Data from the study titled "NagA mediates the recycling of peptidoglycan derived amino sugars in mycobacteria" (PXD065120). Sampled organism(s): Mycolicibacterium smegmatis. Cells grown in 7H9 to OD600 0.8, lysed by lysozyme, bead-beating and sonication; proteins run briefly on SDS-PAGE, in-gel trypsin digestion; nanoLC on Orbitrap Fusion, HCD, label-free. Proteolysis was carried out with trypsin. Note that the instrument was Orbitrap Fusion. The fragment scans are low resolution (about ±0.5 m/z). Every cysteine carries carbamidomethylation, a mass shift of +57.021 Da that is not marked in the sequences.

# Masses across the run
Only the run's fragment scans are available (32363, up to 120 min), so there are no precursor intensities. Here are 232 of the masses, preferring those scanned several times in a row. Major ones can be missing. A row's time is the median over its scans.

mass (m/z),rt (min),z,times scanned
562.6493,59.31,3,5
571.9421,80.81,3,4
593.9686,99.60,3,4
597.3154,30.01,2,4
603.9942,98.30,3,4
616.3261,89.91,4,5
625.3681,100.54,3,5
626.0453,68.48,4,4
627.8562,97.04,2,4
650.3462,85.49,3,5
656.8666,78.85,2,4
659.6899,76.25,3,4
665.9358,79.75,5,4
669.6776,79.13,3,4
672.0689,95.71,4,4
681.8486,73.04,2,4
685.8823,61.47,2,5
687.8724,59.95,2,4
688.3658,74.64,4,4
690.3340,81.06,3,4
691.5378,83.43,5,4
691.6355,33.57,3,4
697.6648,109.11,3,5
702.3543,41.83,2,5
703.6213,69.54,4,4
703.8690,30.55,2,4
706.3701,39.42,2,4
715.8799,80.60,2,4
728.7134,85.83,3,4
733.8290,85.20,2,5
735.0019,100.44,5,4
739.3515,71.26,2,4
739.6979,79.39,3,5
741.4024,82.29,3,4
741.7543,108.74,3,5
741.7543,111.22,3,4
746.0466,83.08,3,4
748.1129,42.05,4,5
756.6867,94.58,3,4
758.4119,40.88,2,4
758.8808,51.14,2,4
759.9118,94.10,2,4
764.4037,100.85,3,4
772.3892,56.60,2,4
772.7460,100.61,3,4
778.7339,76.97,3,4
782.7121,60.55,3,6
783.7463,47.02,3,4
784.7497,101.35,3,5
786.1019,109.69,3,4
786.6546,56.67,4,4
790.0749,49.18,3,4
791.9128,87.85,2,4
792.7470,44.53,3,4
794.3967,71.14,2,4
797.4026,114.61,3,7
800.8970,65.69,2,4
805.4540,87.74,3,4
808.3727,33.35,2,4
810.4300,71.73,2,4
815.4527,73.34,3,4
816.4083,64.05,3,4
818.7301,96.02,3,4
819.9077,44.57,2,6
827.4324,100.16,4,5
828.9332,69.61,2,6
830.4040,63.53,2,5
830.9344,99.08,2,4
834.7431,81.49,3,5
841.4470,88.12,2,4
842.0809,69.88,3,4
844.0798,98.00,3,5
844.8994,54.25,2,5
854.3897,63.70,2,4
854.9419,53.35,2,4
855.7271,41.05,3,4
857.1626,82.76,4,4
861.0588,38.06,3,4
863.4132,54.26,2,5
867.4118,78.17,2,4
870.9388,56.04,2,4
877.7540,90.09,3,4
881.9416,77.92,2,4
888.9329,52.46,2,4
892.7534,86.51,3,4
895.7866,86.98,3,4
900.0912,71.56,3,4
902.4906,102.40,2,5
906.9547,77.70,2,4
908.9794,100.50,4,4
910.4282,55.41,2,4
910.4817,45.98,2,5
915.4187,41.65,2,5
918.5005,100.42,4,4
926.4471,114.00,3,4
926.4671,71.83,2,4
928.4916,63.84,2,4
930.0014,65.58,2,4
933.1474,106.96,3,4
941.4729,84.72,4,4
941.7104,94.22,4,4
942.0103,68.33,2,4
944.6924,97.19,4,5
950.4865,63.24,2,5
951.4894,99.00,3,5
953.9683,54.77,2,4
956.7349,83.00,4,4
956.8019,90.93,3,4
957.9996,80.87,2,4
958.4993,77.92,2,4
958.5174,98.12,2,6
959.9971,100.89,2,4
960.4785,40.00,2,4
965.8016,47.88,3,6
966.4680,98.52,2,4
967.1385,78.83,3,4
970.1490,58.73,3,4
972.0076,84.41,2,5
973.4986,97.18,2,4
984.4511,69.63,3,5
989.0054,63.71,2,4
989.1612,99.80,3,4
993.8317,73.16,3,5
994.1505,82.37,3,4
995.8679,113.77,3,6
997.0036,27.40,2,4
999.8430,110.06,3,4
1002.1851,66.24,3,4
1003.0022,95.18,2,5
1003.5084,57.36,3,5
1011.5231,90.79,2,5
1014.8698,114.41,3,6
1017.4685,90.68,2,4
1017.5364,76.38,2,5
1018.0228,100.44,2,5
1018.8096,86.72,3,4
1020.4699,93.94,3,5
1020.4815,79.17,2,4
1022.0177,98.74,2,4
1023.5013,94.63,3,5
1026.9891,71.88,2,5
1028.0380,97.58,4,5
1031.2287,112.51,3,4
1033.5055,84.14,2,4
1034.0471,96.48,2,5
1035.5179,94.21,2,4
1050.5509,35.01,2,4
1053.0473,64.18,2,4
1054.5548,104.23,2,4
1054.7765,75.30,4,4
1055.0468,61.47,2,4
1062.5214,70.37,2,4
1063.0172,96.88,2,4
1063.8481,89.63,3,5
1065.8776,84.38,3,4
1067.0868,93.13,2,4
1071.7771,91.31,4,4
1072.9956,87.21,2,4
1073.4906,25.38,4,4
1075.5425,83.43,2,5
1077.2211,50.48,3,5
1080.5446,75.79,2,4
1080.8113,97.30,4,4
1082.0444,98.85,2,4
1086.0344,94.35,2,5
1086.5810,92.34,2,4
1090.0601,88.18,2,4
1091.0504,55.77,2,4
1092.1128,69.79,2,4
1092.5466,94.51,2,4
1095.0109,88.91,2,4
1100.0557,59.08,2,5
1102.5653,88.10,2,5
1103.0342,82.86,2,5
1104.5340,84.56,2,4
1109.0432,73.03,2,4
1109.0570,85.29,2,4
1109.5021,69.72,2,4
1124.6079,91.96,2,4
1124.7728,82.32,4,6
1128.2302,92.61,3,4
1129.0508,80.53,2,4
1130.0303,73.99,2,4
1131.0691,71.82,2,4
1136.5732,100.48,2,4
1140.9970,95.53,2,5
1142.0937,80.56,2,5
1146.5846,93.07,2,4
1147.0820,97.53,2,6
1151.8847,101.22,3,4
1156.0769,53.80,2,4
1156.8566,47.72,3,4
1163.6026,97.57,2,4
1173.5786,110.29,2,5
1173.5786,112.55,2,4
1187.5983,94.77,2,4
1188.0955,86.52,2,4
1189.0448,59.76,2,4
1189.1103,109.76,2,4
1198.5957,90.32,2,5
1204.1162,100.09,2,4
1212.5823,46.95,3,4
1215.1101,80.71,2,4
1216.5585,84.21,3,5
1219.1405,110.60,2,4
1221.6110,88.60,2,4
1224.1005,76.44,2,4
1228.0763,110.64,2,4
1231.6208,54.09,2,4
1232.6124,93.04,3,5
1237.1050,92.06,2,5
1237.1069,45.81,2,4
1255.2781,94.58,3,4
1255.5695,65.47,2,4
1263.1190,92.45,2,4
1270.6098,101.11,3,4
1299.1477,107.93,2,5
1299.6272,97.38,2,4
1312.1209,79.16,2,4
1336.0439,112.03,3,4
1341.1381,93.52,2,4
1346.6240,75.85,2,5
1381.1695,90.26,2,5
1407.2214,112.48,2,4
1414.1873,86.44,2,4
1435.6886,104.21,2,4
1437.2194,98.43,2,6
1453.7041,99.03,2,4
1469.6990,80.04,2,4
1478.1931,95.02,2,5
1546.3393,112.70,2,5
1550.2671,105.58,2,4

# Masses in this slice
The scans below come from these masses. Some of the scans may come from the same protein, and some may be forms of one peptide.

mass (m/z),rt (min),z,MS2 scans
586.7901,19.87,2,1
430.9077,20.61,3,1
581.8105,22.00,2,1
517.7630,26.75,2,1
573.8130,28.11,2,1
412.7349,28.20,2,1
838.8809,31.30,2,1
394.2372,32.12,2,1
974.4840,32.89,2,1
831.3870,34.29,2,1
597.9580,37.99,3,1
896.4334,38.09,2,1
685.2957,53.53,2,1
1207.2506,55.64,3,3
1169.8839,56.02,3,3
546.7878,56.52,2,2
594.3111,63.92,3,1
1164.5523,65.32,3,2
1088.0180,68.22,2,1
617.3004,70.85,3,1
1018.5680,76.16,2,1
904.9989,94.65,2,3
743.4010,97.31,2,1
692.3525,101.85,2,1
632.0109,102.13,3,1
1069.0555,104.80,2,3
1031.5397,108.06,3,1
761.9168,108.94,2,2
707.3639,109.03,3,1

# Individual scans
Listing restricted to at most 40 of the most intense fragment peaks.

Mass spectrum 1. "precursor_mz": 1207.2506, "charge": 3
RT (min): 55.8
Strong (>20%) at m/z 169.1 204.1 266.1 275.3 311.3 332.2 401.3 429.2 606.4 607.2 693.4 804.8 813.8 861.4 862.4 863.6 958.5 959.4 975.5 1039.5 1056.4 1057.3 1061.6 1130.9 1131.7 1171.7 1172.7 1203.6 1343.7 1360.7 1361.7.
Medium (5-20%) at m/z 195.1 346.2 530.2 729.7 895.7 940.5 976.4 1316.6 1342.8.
Match: KVVHTSSGGSVYGTPPAYPTSEDMPVNPASPYAAGK
Estimated confidence: 90%
From: UDP-glucose 4-epimerase (MSMEG_6142, A0R5C5)
Peak assignments: 204.1: y2, 275.3: y3, 346.2: y4, 606.4: y6, 607.2: y6 M+1, 693.4: y7, 813.8: b17^2+, 861.4: y9, 940.5: b10, 958.5: y10-17, 975.5: y10, 976.4: y10 M+1, 1039.5: b11, 1130.9: y22^2+, 1171.7: y12, 1172.7: y12 M+1, 1360.7: b14

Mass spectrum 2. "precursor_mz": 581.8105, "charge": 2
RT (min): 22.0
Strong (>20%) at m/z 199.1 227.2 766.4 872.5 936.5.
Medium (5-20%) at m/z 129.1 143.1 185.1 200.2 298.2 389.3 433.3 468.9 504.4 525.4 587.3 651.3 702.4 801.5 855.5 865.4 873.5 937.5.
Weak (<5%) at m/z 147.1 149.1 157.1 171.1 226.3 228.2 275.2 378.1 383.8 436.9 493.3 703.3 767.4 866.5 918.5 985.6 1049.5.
Match: IIAVDM[+15.9949]DNKK
Estimated confidence: 99%
From: Zinc-dependent alcohol dehydrogenase AdhE2 (adhE2, I7GBX4)
Peak assignments: 129.1: y1-18, 147.1: y1, 199.1: a2, 227.2: b2, 275.2: y2, 298.2: b3, 383.8: y6^2+, 389.3: y3, 433.3: y7^2+, 468.9: y8^2+, 504.4: y4, 525.4: y9^2+, 651.3: y5, 766.4: y6, 767.4: y6 M+1, 865.4: y7, 866.5: y7 M+1, 918.5: y8-18, 936.5: y8, 937.5: y8 M+1, 1049.5: y9

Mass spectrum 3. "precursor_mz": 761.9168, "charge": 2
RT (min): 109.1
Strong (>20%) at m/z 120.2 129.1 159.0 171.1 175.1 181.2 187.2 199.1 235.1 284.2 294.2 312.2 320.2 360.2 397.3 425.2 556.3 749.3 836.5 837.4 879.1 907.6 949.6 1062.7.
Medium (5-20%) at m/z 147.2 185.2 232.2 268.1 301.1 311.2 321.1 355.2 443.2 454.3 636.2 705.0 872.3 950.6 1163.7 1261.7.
Match: DFPTLISLYLQGR
Estimated confidence: 99%
From: Zinc-dependent alcohol dehydrogenase AdhE2 (adhE2, I7GBX4)
Peak assignments: 120.2: F immonium, 175.1: y1, 232.2: y2, 235.1: a2, 360.2: y3 or b3, 443.2: b4-18, 556.3: b5-18, 836.5: y7, 837.4: y7 M+1, 949.6: y8, 950.6: y8 M+1, 1062.7: y9, 1163.7: y10 or b10

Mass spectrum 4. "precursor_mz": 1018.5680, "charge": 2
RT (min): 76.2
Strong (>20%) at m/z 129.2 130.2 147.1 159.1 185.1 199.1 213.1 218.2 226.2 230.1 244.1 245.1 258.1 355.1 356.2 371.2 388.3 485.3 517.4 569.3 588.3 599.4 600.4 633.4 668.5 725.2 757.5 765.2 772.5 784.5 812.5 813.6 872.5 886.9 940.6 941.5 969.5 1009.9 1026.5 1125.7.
Match: AREVLGWQPQVALAEGIAK
Estimated confidence: 99%
From: UDP-glucose 4-epimerase (MSMEG_6142, A0R5C5)
Peak assignments: 129.2: y1-18, 147.1: y1, 159.1: W immonium, 218.2: y2, 388.3: y4, 517.4: y5, 569.3: b5, 588.3: y6, 668.5: b12^2+, 772.5: y8, 784.5: a7, 812.5: b7, 940.6: b8, 941.5: b8 M+1, 1009.9: p-18^2+

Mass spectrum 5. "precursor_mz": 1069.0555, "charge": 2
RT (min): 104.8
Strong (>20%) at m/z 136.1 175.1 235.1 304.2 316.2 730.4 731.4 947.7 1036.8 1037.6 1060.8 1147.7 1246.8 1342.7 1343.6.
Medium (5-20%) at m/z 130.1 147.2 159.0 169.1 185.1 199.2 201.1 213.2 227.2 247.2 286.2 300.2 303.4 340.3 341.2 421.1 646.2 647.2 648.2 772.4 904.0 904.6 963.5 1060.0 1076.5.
Match: QDPHGEAGVVAIFSEALLAGR
Estimated confidence: 90%
From: UDP-glucose 4-epimerase (MSMEG_6142, A0R5C5)
Peak assignments: 175.1: y1, 227.2: b2-17, 286.2: y3-17, 303.4: y3, 341.2: b3, 646.2: b6-18, 647.2: b6-17, 947.7: y19^2+, 963.5: y9, 1060.0: p-18^2+, 1076.5: y10, 1147.7: y11, 1246.8: y12

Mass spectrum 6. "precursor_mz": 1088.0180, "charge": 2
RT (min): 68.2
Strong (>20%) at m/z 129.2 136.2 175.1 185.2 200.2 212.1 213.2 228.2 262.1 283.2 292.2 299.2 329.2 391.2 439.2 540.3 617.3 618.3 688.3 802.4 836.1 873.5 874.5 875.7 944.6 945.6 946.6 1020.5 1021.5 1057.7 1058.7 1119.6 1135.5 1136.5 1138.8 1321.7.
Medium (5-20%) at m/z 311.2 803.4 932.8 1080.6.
Match: NLYDLDCSHIAPANVYGPR
Estimated confidence: 90%
From: UDP-glucose 4-epimerase (MSMEG_6142, A0R5C5)
Peak assignments: 136.2: Y immonium, 175.1: y1, 200.2: a2, 228.2: b2, 311.2: y3-18, 329.2: y3, 391.2: b3, 688.3: y6-17, 873.5: y8, 874.5: y8 M+1, 944.6: y9, 1057.7: y10

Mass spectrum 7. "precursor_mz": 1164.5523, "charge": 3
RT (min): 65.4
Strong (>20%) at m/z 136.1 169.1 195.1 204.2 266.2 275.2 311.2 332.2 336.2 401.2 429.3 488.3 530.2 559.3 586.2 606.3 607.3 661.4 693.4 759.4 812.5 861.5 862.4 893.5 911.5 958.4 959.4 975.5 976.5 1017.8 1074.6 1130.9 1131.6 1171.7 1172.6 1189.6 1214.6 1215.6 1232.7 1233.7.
Against scan 1, this peptide measures about 128.09 Da lighter. The peaks in common include that scan's y2, y3, y6, y7, y9, y10, y12 and y22^2+. Moved by the same mass: scan 1's b10 to 812.5 (b9 here), b11 to 911.5 (b10 here), b14 to 1232.7 (b13 here).
Match: VVHTSSGGSVYGTPPAYPTSEDMPVNPASPYAAGK
Estimated confidence: 90%
From: UDP-glucose 4-epimerase (MSMEG_6142, A0R5C5)
Peak assignments: 136.1: Y immonium, 169.1: b3^2+, 204.2: y2, 275.2: y3, 336.2: b3, 488.3: y10^2+, 586.2: y12^2+, 606.3: y6, 607.3: y6 M+1, 693.4: y7, 812.5: b9, 861.5: y9, 862.4: y9 M+1, 893.5: b10-18, 911.5: b10, 975.5: y10, 976.5: y10 M+1, 1074.6: y11 or b11, 1130.9: y22^2+, 1171.7: y12, 1172.6: y12 M+1, 1214.6: b13-18, 1215.6: b13-18 M+1, 1232.7: b13, 1233.7: b13 M+1

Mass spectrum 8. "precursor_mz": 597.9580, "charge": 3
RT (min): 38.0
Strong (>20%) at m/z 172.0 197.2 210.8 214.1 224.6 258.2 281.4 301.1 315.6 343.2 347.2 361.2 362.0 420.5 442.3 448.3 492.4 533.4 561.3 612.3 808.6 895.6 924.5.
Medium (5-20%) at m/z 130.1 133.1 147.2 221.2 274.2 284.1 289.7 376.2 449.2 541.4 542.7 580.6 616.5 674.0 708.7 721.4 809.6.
Match: GRPHLCFDTFNATQK
Estimated confidence: 99%
From: Zinc-dependent alcohol dehydrogenase AdhE2 (adhE2, I7GBX4)
Peak assignments: 130.1: y1-17, 147.2: y1, 197.2: b2-17, 214.1: b2, 258.2: y2-17, 281.4: b5^2+ or y5^2+, 361.2: b6^2+, 376.2: y3, 448.3: b4, 449.2: b4 M+1, 492.4: b8^2+, 542.7: b9^2+, 561.3: y5 or b5, 616.5: y10^2+ or b10^2+, 721.4: b6, 924.5: y8

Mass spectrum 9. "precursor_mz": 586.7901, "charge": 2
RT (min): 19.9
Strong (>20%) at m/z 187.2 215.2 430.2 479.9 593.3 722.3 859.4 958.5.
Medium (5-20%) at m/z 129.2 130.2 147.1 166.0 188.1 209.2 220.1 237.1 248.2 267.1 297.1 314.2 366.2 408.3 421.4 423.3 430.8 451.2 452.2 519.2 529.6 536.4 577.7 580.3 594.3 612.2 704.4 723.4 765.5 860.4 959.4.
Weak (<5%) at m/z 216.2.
Match: TLVHEGQCTK
Estimated confidence: 99%
From: Zinc-dependent alcohol dehydrogenase AdhE2 (adhE2, I7GBX4)
Peak assignments: 129.2: y1-18, 147.1: y1, 187.2: a2, 215.2: b2, 248.2: y2, 314.2: b3, 408.3: y3, 421.4: y7-18^2+, 423.3: a4, 430.2: y7^2+, 451.2: b4, 479.9: y8^2+, 519.2: y4-17, 536.4: y4 or y9^2+, 577.7: p-18^2+, 580.3: b5, 593.3: y5, 594.3: y5 M+1, 704.4: y6-18, 722.3: y6, 723.4: y6 M+1, 765.5: b7, 859.4: y7, 860.4: y7 M+1, 958.5: y8, 959.4: y8 M+1

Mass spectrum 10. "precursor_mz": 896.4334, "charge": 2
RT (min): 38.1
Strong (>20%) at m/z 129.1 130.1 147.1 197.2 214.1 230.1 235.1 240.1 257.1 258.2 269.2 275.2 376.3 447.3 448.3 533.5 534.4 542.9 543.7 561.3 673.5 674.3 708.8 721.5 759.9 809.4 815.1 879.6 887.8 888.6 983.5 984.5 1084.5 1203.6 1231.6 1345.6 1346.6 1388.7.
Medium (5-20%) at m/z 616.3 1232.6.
The same neutral mass as scan 8, at another charge and at about the same time. Shared peaks include that scan's b2, b4, b6, b9^2+, y1 and y3.
Match: GRPHLCFDTFNATQK
Estimated confidence: 99%
From: Zinc-dependent alcohol dehydrogenase AdhE2 (adhE2, I7GBX4)
Peak assignments: 129.1: y1-18, 147.1: y1, 197.2: b2-17, 214.1: b2, 257.1: y2-18, 258.2: y2-17, 275.2: y2, 376.3: y3, 447.3: y4, 448.3: b4, 533.5: a5, 542.9: b9^2+, 561.3: y5 or b5, 616.3: y10^2+ or b10^2+, 708.8: b12^2+, 721.5: b6, 809.4: y7, 887.8: p-18^2+, 983.5: b8, 1084.5: b9, 1203.6: a10, 1231.6: y10 or b10, 1345.6: b11, 1388.7: a12

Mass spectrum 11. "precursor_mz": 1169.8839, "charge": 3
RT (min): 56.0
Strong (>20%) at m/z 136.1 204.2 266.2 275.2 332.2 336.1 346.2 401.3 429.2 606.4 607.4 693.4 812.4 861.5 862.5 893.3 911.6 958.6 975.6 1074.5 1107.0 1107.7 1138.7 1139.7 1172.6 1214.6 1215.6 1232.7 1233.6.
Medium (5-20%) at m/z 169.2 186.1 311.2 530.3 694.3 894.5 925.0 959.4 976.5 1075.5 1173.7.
Relative to scan 7, this peptide measures about 15.99 Da heavier. Shared peaks include scan 7's b10, b13, y2, y3, y6, y7, y9 and y10. Shifted by that mass, divided by the ion's charge: scan 7's y22^2+ to 1138.7.
Match: VVHTSSGGSVYGTPPAYPTSEDM[+15.9949]PVNPASPYAAGK
Estimated confidence: 90%
From: UDP-glucose 4-epimerase (MSMEG_6142, A0R5C5)
Peak assignments: 136.1: Y immonium, 186.1: y2-18, 204.2: y2, 275.2: y3, 336.1: b3, 346.2: y4, 606.4: y6, 693.4: y7, 694.3: y7 M+1, 812.4: b9, 861.5: y9, 862.5: y9 M+1, 911.6: b10, 958.6: y10-17, 975.6: y10, 976.5: y10 M+1, 1074.5: b11 or y11, 1138.7: y22^2+, 1214.6: b13-18, 1232.7: b13

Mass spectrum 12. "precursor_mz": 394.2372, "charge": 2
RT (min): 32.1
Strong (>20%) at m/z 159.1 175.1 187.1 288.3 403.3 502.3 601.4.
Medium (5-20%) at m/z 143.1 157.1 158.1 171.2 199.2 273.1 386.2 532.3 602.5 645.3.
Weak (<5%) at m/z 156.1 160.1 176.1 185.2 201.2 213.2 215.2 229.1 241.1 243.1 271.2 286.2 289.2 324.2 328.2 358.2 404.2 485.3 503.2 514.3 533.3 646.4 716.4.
Match: SVVVLDR
Estimated confidence: 98%
From: Zinc-dependent alcohol dehydrogenase AdhE2 (adhE2, I7GBX4)
Peak assignments: 157.1: y1-18, 159.1: a2, 175.1: y1, 187.1: b2, 273.1: y2-17, 286.2: b3, 403.3: y3, 404.2: y3 M+1, 485.3: y4-17, 502.3: y4, 503.2: y4 M+1, 601.4: y5, 602.5: y5 M+1

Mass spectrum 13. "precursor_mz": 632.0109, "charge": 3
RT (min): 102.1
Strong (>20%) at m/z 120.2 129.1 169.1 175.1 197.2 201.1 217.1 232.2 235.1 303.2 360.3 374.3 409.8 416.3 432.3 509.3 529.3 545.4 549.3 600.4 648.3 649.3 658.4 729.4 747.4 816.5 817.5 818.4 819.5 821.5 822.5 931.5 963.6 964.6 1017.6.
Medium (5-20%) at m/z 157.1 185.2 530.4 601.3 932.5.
Compared with scan 5, the neutral mass is about 243.09 Da lighter. The peaks in common include that scan's y1, y3 and y9.
Match: PHGEAGVVAIFSEALLAGR
Estimated confidence: 99%
From: UDP-glucose 4-epimerase (MSMEG_6142, A0R5C5)
Peak assignments: 120.2: F immonium, 157.1: y1-18, 175.1: y1, 217.1: b2-18, 232.2: y2, 235.1: b2, 303.2: y3, 374.3: b8^2+, 409.8: b9^2+, 416.3: y4, 529.3: y5, 530.4: y5 M+1, 549.3: b6, 600.4: y6, 601.3: y6 M+1, 648.3: b7, 649.3: b7 M+1, 729.4: y7, 747.4: b8, 816.5: y8, 817.5: y8 M+1, 818.4: b9, 819.5: b9 M+1, 931.5: b10, 932.5: b10 M+1, 963.6: y9, 964.6: y9 M+1

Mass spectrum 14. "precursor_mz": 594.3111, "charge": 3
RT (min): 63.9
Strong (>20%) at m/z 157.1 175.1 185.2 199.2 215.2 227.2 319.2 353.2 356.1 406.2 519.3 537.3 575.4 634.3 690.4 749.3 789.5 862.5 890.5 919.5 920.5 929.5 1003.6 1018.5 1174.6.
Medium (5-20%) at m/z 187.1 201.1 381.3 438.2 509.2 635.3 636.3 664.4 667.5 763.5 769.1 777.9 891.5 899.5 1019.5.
Match: LLADGHGVVGLDDLSSGR
Estimated confidence: 99%
From: UDP-glucose 4-epimerase (MSMEG_6142, A0R5C5)
Peak assignments: 157.1: y1-18, 175.1: y1, 199.2: a2, 215.2: y2-17, 227.2: b2, 319.2: y3, 406.2: y4, 438.2: y13^3+, 519.3: y5, 634.3: y6, 635.3: y6 M+1, 664.4: b7, 749.3: y7, 763.5: b8, 769.1: y16-18^2+, 777.9: y16^2+, 862.5: b9 or y8, 919.5: y9 or b10, 1018.5: y10, 1019.5: y10 M+1, 1174.6: y12

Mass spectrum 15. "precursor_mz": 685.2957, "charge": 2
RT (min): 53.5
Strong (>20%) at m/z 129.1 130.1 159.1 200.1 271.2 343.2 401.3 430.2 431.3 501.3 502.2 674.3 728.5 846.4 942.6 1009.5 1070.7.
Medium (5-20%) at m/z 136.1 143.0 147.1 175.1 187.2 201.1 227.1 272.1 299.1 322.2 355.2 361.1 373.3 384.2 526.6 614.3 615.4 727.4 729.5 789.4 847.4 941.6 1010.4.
Match: SSWYGDCLPER
Estimated confidence: 99%
From: Zinc-dependent alcohol dehydrogenase AdhE2 (adhE2, I7GBX4)
Peak assignments: 136.1: Y immonium, 147.1: a2, 159.1: W immonium, 175.1: b2 or y1, 343.2: b3-18, 361.1: b3, 384.2: y3-17, 401.3: y3, 674.3: y5, 789.4: y6, 846.4: y7, 847.4: y7 M+1, 1009.5: y8, 1010.4: y8 M+1

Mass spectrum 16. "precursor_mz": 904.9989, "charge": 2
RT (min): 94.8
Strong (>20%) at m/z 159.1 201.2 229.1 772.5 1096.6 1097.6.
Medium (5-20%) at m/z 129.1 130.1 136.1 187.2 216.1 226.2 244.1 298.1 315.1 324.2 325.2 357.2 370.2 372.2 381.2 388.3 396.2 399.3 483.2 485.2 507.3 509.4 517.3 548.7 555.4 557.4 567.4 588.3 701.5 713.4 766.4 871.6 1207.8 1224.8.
Compared with scan 4, the neutral mass is about 227.14 Da lighter. The peaks in common include that scan's y4, y5, y6 and y8. Shifted by that mass: scan 4's b8 to 713.4 (b6 here).
Match: EVLGWQPQVALAEGIAK
Estimated confidence: 99%
From: UDP-glucose 4-epimerase (MSMEG_6142, A0R5C5)
Peak assignments: 129.1: y1-18, 130.1: y1-17, 159.1: W immonium, 201.2: a2, 229.1: b2, 324.2: b3-18, 325.2: b3-17, 370.2: y4-18, 381.2: b4-18, 388.3: y4, 399.3: b4, 517.3: y5, 548.7: y11^2+, 557.4: a5, 567.4: b5-18, 588.3: y6, 701.5: y7, 713.4: b6, 772.5: y8, 871.6: y9, 1096.6: y11, 1097.6: y11 M+1, 1207.8: y12-17, 1224.8: y12

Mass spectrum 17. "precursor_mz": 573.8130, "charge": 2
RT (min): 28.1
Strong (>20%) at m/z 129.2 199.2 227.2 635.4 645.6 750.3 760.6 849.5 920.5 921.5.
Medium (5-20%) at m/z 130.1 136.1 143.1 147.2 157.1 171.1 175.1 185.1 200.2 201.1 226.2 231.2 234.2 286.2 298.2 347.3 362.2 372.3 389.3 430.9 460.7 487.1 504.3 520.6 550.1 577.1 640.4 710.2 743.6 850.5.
Against scan 2, this peptide measures about 16.00 Da lighter. The peaks in common include that scan's b2, b3, y1, y3 and y4. Shifted by that mass, divided by the ion's charge: scan 2's y5 to 635.4, y6 to 750.3, y7 to 849.5, y8 to 920.5, y8^2+ to 460.7.
Match: IIAVDMDNKK
Estimated confidence: 99%
From: Zinc-dependent alcohol dehydrogenase AdhE2 (adhE2, I7GBX4)
Peak assignments: 129.2: y1-18, 147.2: y1, 199.2: a2, 227.2: b2, 298.2: b3, 372.3: y3-17, 389.3: y3, 460.7: y8^2+, 504.3: y4, 635.4: y5, 750.3: y6, 849.5: y7, 850.5: y7 M+1, 920.5: y8, 921.5: y8 M+1

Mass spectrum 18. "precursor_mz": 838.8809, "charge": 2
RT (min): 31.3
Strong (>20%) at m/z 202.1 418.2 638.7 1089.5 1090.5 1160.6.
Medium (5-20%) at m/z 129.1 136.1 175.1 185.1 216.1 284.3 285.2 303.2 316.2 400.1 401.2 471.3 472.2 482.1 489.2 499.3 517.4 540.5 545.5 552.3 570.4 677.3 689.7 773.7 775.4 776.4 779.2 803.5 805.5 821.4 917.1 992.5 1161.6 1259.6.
Match: SNTDVAPSEVTCGPSR
Estimated confidence: 99%
From: Pirin domain protein (MSMEG_0049, A0QNH9)
Peak assignments: 175.1: y1, 185.1: b2-17, 202.1: b2, 285.2: b3-18, 303.2: b3, 400.1: b4-18, 418.2: b4, 489.2: a5, 499.3: b5-18, 517.4: b5, 545.5: y10^2+, 677.3: y6, 776.4: y7, 992.5: y9, 1089.5: y10, 1090.5: y10 M+1, 1160.6: y11, 1161.6: y11 M+1, 1259.6: y12

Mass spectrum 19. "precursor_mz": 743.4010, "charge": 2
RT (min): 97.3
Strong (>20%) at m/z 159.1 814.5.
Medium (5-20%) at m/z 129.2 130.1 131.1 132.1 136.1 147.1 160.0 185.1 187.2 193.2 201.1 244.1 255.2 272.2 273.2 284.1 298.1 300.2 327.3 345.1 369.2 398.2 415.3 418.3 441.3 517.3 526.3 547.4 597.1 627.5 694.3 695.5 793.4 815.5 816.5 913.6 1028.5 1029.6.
Match: SAWLDVPSLVEAAK
Estimated confidence: 99%
From: Biotin synthase (bioB, A0QX70)
Peak assignments: 129.2: y1-18, 130.1: y1-17, 147.1: y1, 201.1: y2-17, 272.2: y3-17, 327.3: b3-18, 345.1: b3, 418.3: y4, 441.3: b4-17, 517.3: y5, 814.5: y8, 815.5: y8 M+1, 913.6: y9, 1028.5: y10, 1029.6: y10 M+1

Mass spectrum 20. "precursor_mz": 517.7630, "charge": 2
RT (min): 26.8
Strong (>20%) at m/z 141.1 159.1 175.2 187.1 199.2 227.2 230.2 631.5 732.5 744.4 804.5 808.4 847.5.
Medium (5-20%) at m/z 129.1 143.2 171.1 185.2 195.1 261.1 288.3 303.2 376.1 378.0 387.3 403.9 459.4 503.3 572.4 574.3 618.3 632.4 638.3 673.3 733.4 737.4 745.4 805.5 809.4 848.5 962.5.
Compared with scan 2, the neutral mass is about 128.10 Da lighter. The peaks in common include that scan's b2. Shifted by that mass: scan 2's y3 to 261.1 (y2 here), y4 to 376.1 (y3 here), y6 to 638.3 (y5 here), y7 to 737.4 (y6 here), y8 to 808.4 (y7 here).
Match: IIAVDM[+15.9949]DNK
Estimated confidence: 99%
From: Zinc-dependent alcohol dehydrogenase AdhE2 (adhE2, I7GBX4)
Peak assignments: 129.1: y1-18, 199.2: a2, 227.2: b2, 261.1: y2, 376.1: y3, 638.3: y5, 737.4: y6, 808.4: y7, 809.4: y7 M+1

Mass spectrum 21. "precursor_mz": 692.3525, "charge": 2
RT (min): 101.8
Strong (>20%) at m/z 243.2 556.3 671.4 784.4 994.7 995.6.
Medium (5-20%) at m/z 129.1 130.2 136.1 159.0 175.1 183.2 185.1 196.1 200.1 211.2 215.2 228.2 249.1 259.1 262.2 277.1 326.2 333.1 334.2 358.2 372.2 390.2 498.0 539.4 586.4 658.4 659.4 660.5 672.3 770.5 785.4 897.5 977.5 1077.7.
Match: LEM[+15.9949]PLIDFFSR
Estimated confidence: 99%
From: Zinc-dependent alcohol dehydrogenase AdhE2 (adhE2, I7GBX4)
Peak assignments: 175.1: y1, 215.2: a2, 243.2: b2, 262.2: y2, 372.2: b3-18, 390.2: b3, 498.0: y8^2+, 539.4: y4-17, 556.3: y4, 671.4: y5, 672.3: y5 M+1, 784.4: y6, 785.4: y6 M+1, 897.5: y7, 977.5: y8-17, 994.7: y8, 995.6: y8 M+1

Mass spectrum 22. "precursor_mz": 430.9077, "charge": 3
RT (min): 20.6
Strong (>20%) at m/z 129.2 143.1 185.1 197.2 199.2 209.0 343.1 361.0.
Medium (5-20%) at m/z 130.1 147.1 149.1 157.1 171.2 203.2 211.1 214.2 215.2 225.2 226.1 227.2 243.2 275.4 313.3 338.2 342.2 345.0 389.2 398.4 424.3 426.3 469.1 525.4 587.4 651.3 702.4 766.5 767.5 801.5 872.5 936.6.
Relative to scan 2, the neutral mass is about 128.09 Da heavier. The peaks in common include that scan's y1, y2, y3, y5, y6, y8 and y8^2+. Moved by the same mass: that scan's b3 to 426.3 (b4 here).
Match: KIIAVDM[+15.9949]DNKK
Estimated confidence: 99%
From: Zinc-dependent alcohol dehydrogenase AdhE2 (adhE2, I7GBX4)
Peak assignments: 129.2: y1-18, 147.1: y1, 214.2: a2 or b4^2+, 225.2: b2-17, 275.4: y2, 338.2: b3-17, 389.2: y3, 398.4: a4, 426.3: b4, 469.1: y8^2+, 525.4: b5 or y9^2+, 651.3: y5, 766.5: y6, 767.5: y6 M+1, 936.6: y8

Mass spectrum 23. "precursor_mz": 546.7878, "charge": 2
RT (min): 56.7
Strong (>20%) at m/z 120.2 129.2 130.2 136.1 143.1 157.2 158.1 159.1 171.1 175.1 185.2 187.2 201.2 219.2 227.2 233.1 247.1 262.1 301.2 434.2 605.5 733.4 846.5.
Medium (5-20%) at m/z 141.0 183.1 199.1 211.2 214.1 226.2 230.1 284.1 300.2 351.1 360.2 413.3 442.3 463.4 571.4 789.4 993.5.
Match: VFLGELGDSR
Estimated confidence: 99%
From: Pirin domain protein (MSMEG_0049, A0QNH9)
Peak assignments: 120.2: F immonium, 157.2: y1-18, 158.1: y1-17, 175.1: y1, 219.2: a2, 230.1: b2-17, 247.1: b2, 262.1: y2, 360.2: b3, 434.2: y4, 733.4: y7, 846.5: y8, 993.5: y9

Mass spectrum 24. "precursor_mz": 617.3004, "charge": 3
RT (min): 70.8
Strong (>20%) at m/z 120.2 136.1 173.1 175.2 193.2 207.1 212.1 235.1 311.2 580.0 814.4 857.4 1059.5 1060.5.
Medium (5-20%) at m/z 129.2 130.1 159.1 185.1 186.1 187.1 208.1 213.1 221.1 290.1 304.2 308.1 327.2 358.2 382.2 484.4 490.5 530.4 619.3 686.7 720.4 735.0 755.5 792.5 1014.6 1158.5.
Match: SFFPNVVTTHTWEER
Estimated confidence: 99%
From: Biotin synthase (bioB, A0QX70)
Peak assignments: 120.2: F immonium, 159.1: W immonium, 175.2: y1, 207.1: a2, 235.1: b2, 304.2: y2, 382.2: b3, 490.5: y12^3+, 530.4: y8^2+, 580.0: y9^2+, 619.3: y4, 686.7: y11^2+, 720.4: y5, 735.0: y12^2+, 857.4: y6, 1059.5: y8, 1060.5: y8 M+1, 1158.5: y9

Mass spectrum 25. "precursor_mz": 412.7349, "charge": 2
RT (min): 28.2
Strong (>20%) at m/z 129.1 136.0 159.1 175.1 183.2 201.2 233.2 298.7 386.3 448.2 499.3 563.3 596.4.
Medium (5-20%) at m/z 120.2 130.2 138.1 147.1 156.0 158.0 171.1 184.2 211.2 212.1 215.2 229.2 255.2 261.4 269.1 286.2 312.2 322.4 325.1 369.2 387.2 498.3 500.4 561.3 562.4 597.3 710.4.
Match: EVPLGGPR
Estimated confidence: 99%
From: Pirin domain protein (MSMEG_0049, A0QNH9)
Peak assignments: 158.0: y1-17, 175.1: y1, 201.2: a2, 211.2: b2-18, 229.2: b2, 255.2: y2-17, 298.7: y6^2+, 312.2: y3-17, 369.2: y4-17, 386.3: y4, 387.2: y4 M+1, 499.3: y5, 500.4: y5 M+1, 596.4: y6, 597.3: y6 M+1

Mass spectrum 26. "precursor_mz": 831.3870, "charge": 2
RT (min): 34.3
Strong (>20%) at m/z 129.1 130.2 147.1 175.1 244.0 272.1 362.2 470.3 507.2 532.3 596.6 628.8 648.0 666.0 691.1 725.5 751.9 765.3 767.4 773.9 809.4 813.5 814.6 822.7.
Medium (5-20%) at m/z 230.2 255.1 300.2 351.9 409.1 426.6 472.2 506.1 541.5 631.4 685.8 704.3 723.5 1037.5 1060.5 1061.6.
Match: DTDRDFAHYAPTPR
Estimated confidence: 99%
From: Pirin domain protein (MSMEG_0049, A0QNH9)
Peak assignments: 175.1: y1, 255.1: y2-17, 272.1: y2, 470.3: y4, 541.5: y5, 666.0: y11^2+, 704.3: y6, 723.5: y12^2+, 773.9: y13^2+, 822.7: p-18^2+

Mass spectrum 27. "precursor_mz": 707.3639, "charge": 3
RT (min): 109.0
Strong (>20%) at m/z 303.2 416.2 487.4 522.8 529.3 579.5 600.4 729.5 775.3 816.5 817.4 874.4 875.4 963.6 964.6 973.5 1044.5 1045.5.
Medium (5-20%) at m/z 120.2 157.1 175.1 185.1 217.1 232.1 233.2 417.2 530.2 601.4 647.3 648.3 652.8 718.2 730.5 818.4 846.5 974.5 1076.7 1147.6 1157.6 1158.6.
Compared with scan 5, this peptide measures about 17.03 Da lighter. The peaks in common include scan 5's y1, y3, y9, y10 and y11.
Match: [-17.0265]-QDPHGEAGVVAIFSEALLAGR
Estimated confidence: 99%
From: UDP-glucose 4-epimerase (MSMEG_6142, A0R5C5)
Peak assignments: 120.2: F immonium, 157.1: y1-18, 175.1: y1, 232.1: y2, 303.2: y3, 416.2: y4, 417.2: y4 M+1, 487.4: b10^2+, 522.8: b11^2+, 529.3: y5, 530.2: y5 M+1, 579.5: b12^2+, 600.4: y6, 601.4: y6 M+1, 647.3: b6, 652.8: b13^2+, 718.2: b7, 729.5: y7, 730.5: y7 M+1, 775.3: b8, 816.5: y8, 817.4: y8 M+1, 846.5: a9, 874.4: b9, 875.4: b9 M+1, 963.6: y9, 964.6: y9 M+1, 973.5: b10 or b20^2+, 1044.5: b11, 1045.5: b11 M+1, 1076.7: y10, 1147.6: y11, 1157.6: b12, 1158.6: b12 M+1

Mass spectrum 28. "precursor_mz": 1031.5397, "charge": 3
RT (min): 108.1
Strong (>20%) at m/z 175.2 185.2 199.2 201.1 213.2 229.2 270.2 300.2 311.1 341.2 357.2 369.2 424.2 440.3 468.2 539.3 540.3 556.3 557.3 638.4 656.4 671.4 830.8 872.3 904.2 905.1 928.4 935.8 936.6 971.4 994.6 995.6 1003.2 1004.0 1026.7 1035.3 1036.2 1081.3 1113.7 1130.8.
Relative to scan 21, the neutral mass is about 1708.91 Da heavier. The peaks in common include scan 21's y1, y4, y5 and y8.
Match: DLAGTVVLVGVPTPDM[+15.9949]KLEM[+15.9949]PLIDFFSR
Estimated confidence: 90%
From: Zinc-dependent alcohol dehydrogenase AdhE2 (adhE2, I7GBX4)
Peak assignments: 175.2: y1, 201.1: a2, 229.2: b2, 300.2: b3, 357.2: b4, 440.3: b5-18, 539.3: b6-18 or y4-17, 556.3: y4, 638.4: b7-18, 656.4: b7, 671.4: y5, 935.8: y15^2+, 994.6: y8, 995.6: y8 M+1, 1035.3: y17^2+

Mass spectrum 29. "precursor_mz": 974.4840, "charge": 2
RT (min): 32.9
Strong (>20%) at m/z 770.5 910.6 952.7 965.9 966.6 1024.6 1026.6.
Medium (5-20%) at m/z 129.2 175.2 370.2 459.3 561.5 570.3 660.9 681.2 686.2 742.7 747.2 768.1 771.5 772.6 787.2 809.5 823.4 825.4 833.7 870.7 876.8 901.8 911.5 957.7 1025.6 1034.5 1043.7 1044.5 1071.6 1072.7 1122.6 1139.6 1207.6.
Compared with scan 10, the neutral mass is about 156.10 Da heavier. Recurring here: that scan's y7. Moved by the same mass, divided by the ion's charge: scan 10's b2 to 370.2 (b3 here), b8 to 1139.6 (b9 here), b12^2+ to 787.2 (b13^2+ here).
Match: RGRPHLCFDTFNATQK
Estimated confidence: 90%
From: Zinc-dependent alcohol dehydrogenase AdhE2 (adhE2, I7GBX4)
Peak assignments: 129.2: a1 or y1-18, 370.2: b3, 561.5: y5, 570.3: b9^2+, 787.2: b13^2+, 809.5: y7, 901.8: b15^2+, 965.9: p-18^2+, 1024.6: b8, 1025.6: b8 M+1, 1071.6: y9, 1122.6: b9-17, 1139.6: b9

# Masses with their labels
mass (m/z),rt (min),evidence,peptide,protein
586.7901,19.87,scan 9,TLVHEGQCTK,adhE2
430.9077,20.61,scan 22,KIIAVDM[+15.9949]DNKK,adhE2
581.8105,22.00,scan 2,IIAVDM[+15.9949]DNKK,adhE2
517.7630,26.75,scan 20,IIAVDM[+15.9949]DNK,adhE2
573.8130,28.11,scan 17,IIAVDMDNKK,adhE2
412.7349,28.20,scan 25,EVPLGGPR,Pirin domain protein (A0QNH9)
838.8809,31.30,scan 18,SNTDVAPSEVTCGPSR,Pirin domain protein (A0QNH9)
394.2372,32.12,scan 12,SVVVLDR,adhE2
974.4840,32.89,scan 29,RGRPHLCFDTFNATQK,adhE2
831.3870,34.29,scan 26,DTDRDFAHYAPTPR,Pirin domain protein (A0QNH9)
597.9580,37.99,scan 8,GRPHLCFDTFNATQK,adhE2
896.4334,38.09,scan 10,GRPHLCFDTFNATQK,adhE2
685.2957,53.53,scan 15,SSWYGDCLPER,adhE2
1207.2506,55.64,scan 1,KVVHTSSGGSVYGTPPAYPTSEDMPVNPASPYAAGK,MSMEG_6142
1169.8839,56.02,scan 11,VVHTSSGGSVYGTPPAYPTSEDM[+15.9949]PVNPASPYAAGK,MSMEG_6142
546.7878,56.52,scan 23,VFLGELGDSR,Pirin domain protein (A0QNH9)
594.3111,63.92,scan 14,LLADGHGVVGLDDLSSGR,MSMEG_6142
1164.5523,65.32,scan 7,VVHTSSGGSVYGTPPAYPTSEDMPVNPASPYAAGK,MSMEG_6142
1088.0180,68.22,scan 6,NLYDLDCSHIAPANVYGPR,MSMEG_6142
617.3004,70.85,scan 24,SFFPNVVTTHTWEER,bioB
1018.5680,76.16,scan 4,AREVLGWQPQVALAEGIAK,MSMEG_6142
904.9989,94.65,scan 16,EVLGWQPQVALAEGIAK,MSMEG_6142
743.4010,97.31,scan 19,SAWLDVPSLVEAAK,bioB
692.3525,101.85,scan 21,LEM[+15.9949]PLIDFFSR,adhE2
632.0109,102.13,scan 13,PHGEAGVVAIFSEALLAGR,MSMEG_6142
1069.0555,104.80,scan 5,QDPHGEAGVVAIFSEALLAGR,MSMEG_6142
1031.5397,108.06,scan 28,DLAGTVVLVGVPTPDM[+15.9949]KLEM[+15.9949]PLIDFFSR,adhE2
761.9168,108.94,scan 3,DFPTLISLYLQGR,adhE2
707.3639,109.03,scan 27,[-17.0265]-QDPHGEAGVVAIFSEALLAGR,MSMEG_6142

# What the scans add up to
- Scans 1, 4, 5, 6, 7, 11, 13, 14, 16 and 27: 8 peptides of UDP-glucose 4-epimerase (MSMEG_6142, A0R5C5). These scans cover residues 20-37, 115-150, 162-201 and 285-303 of its 313 residues.
- Scans 2, 3, 8, 9, 10, 12, 15, 17, 20, 21, 22, 28 and 29: 11 peptides of Zinc-dependent alcohol dehydrogenase AdhE2 (adhE2, I7GBX4). These scans cover residues 101-116, 138-147, 206-216, 270-297, 303-326 and 357-363 of its 363 residues.
- Scans 18, 23, 25 and 26: 4 peptides of Pirin domain protein (MSMEG_0049, A0QNH9). These scans cover residues 2-17, 26-33, 144-157 and 166-175 of its 321 residues.
- Scans 19 and 24: 2 peptides of Biotin synthase (bioB, A0QX70). These scans cover residues 108-121 and 195-209 of its 353 residues.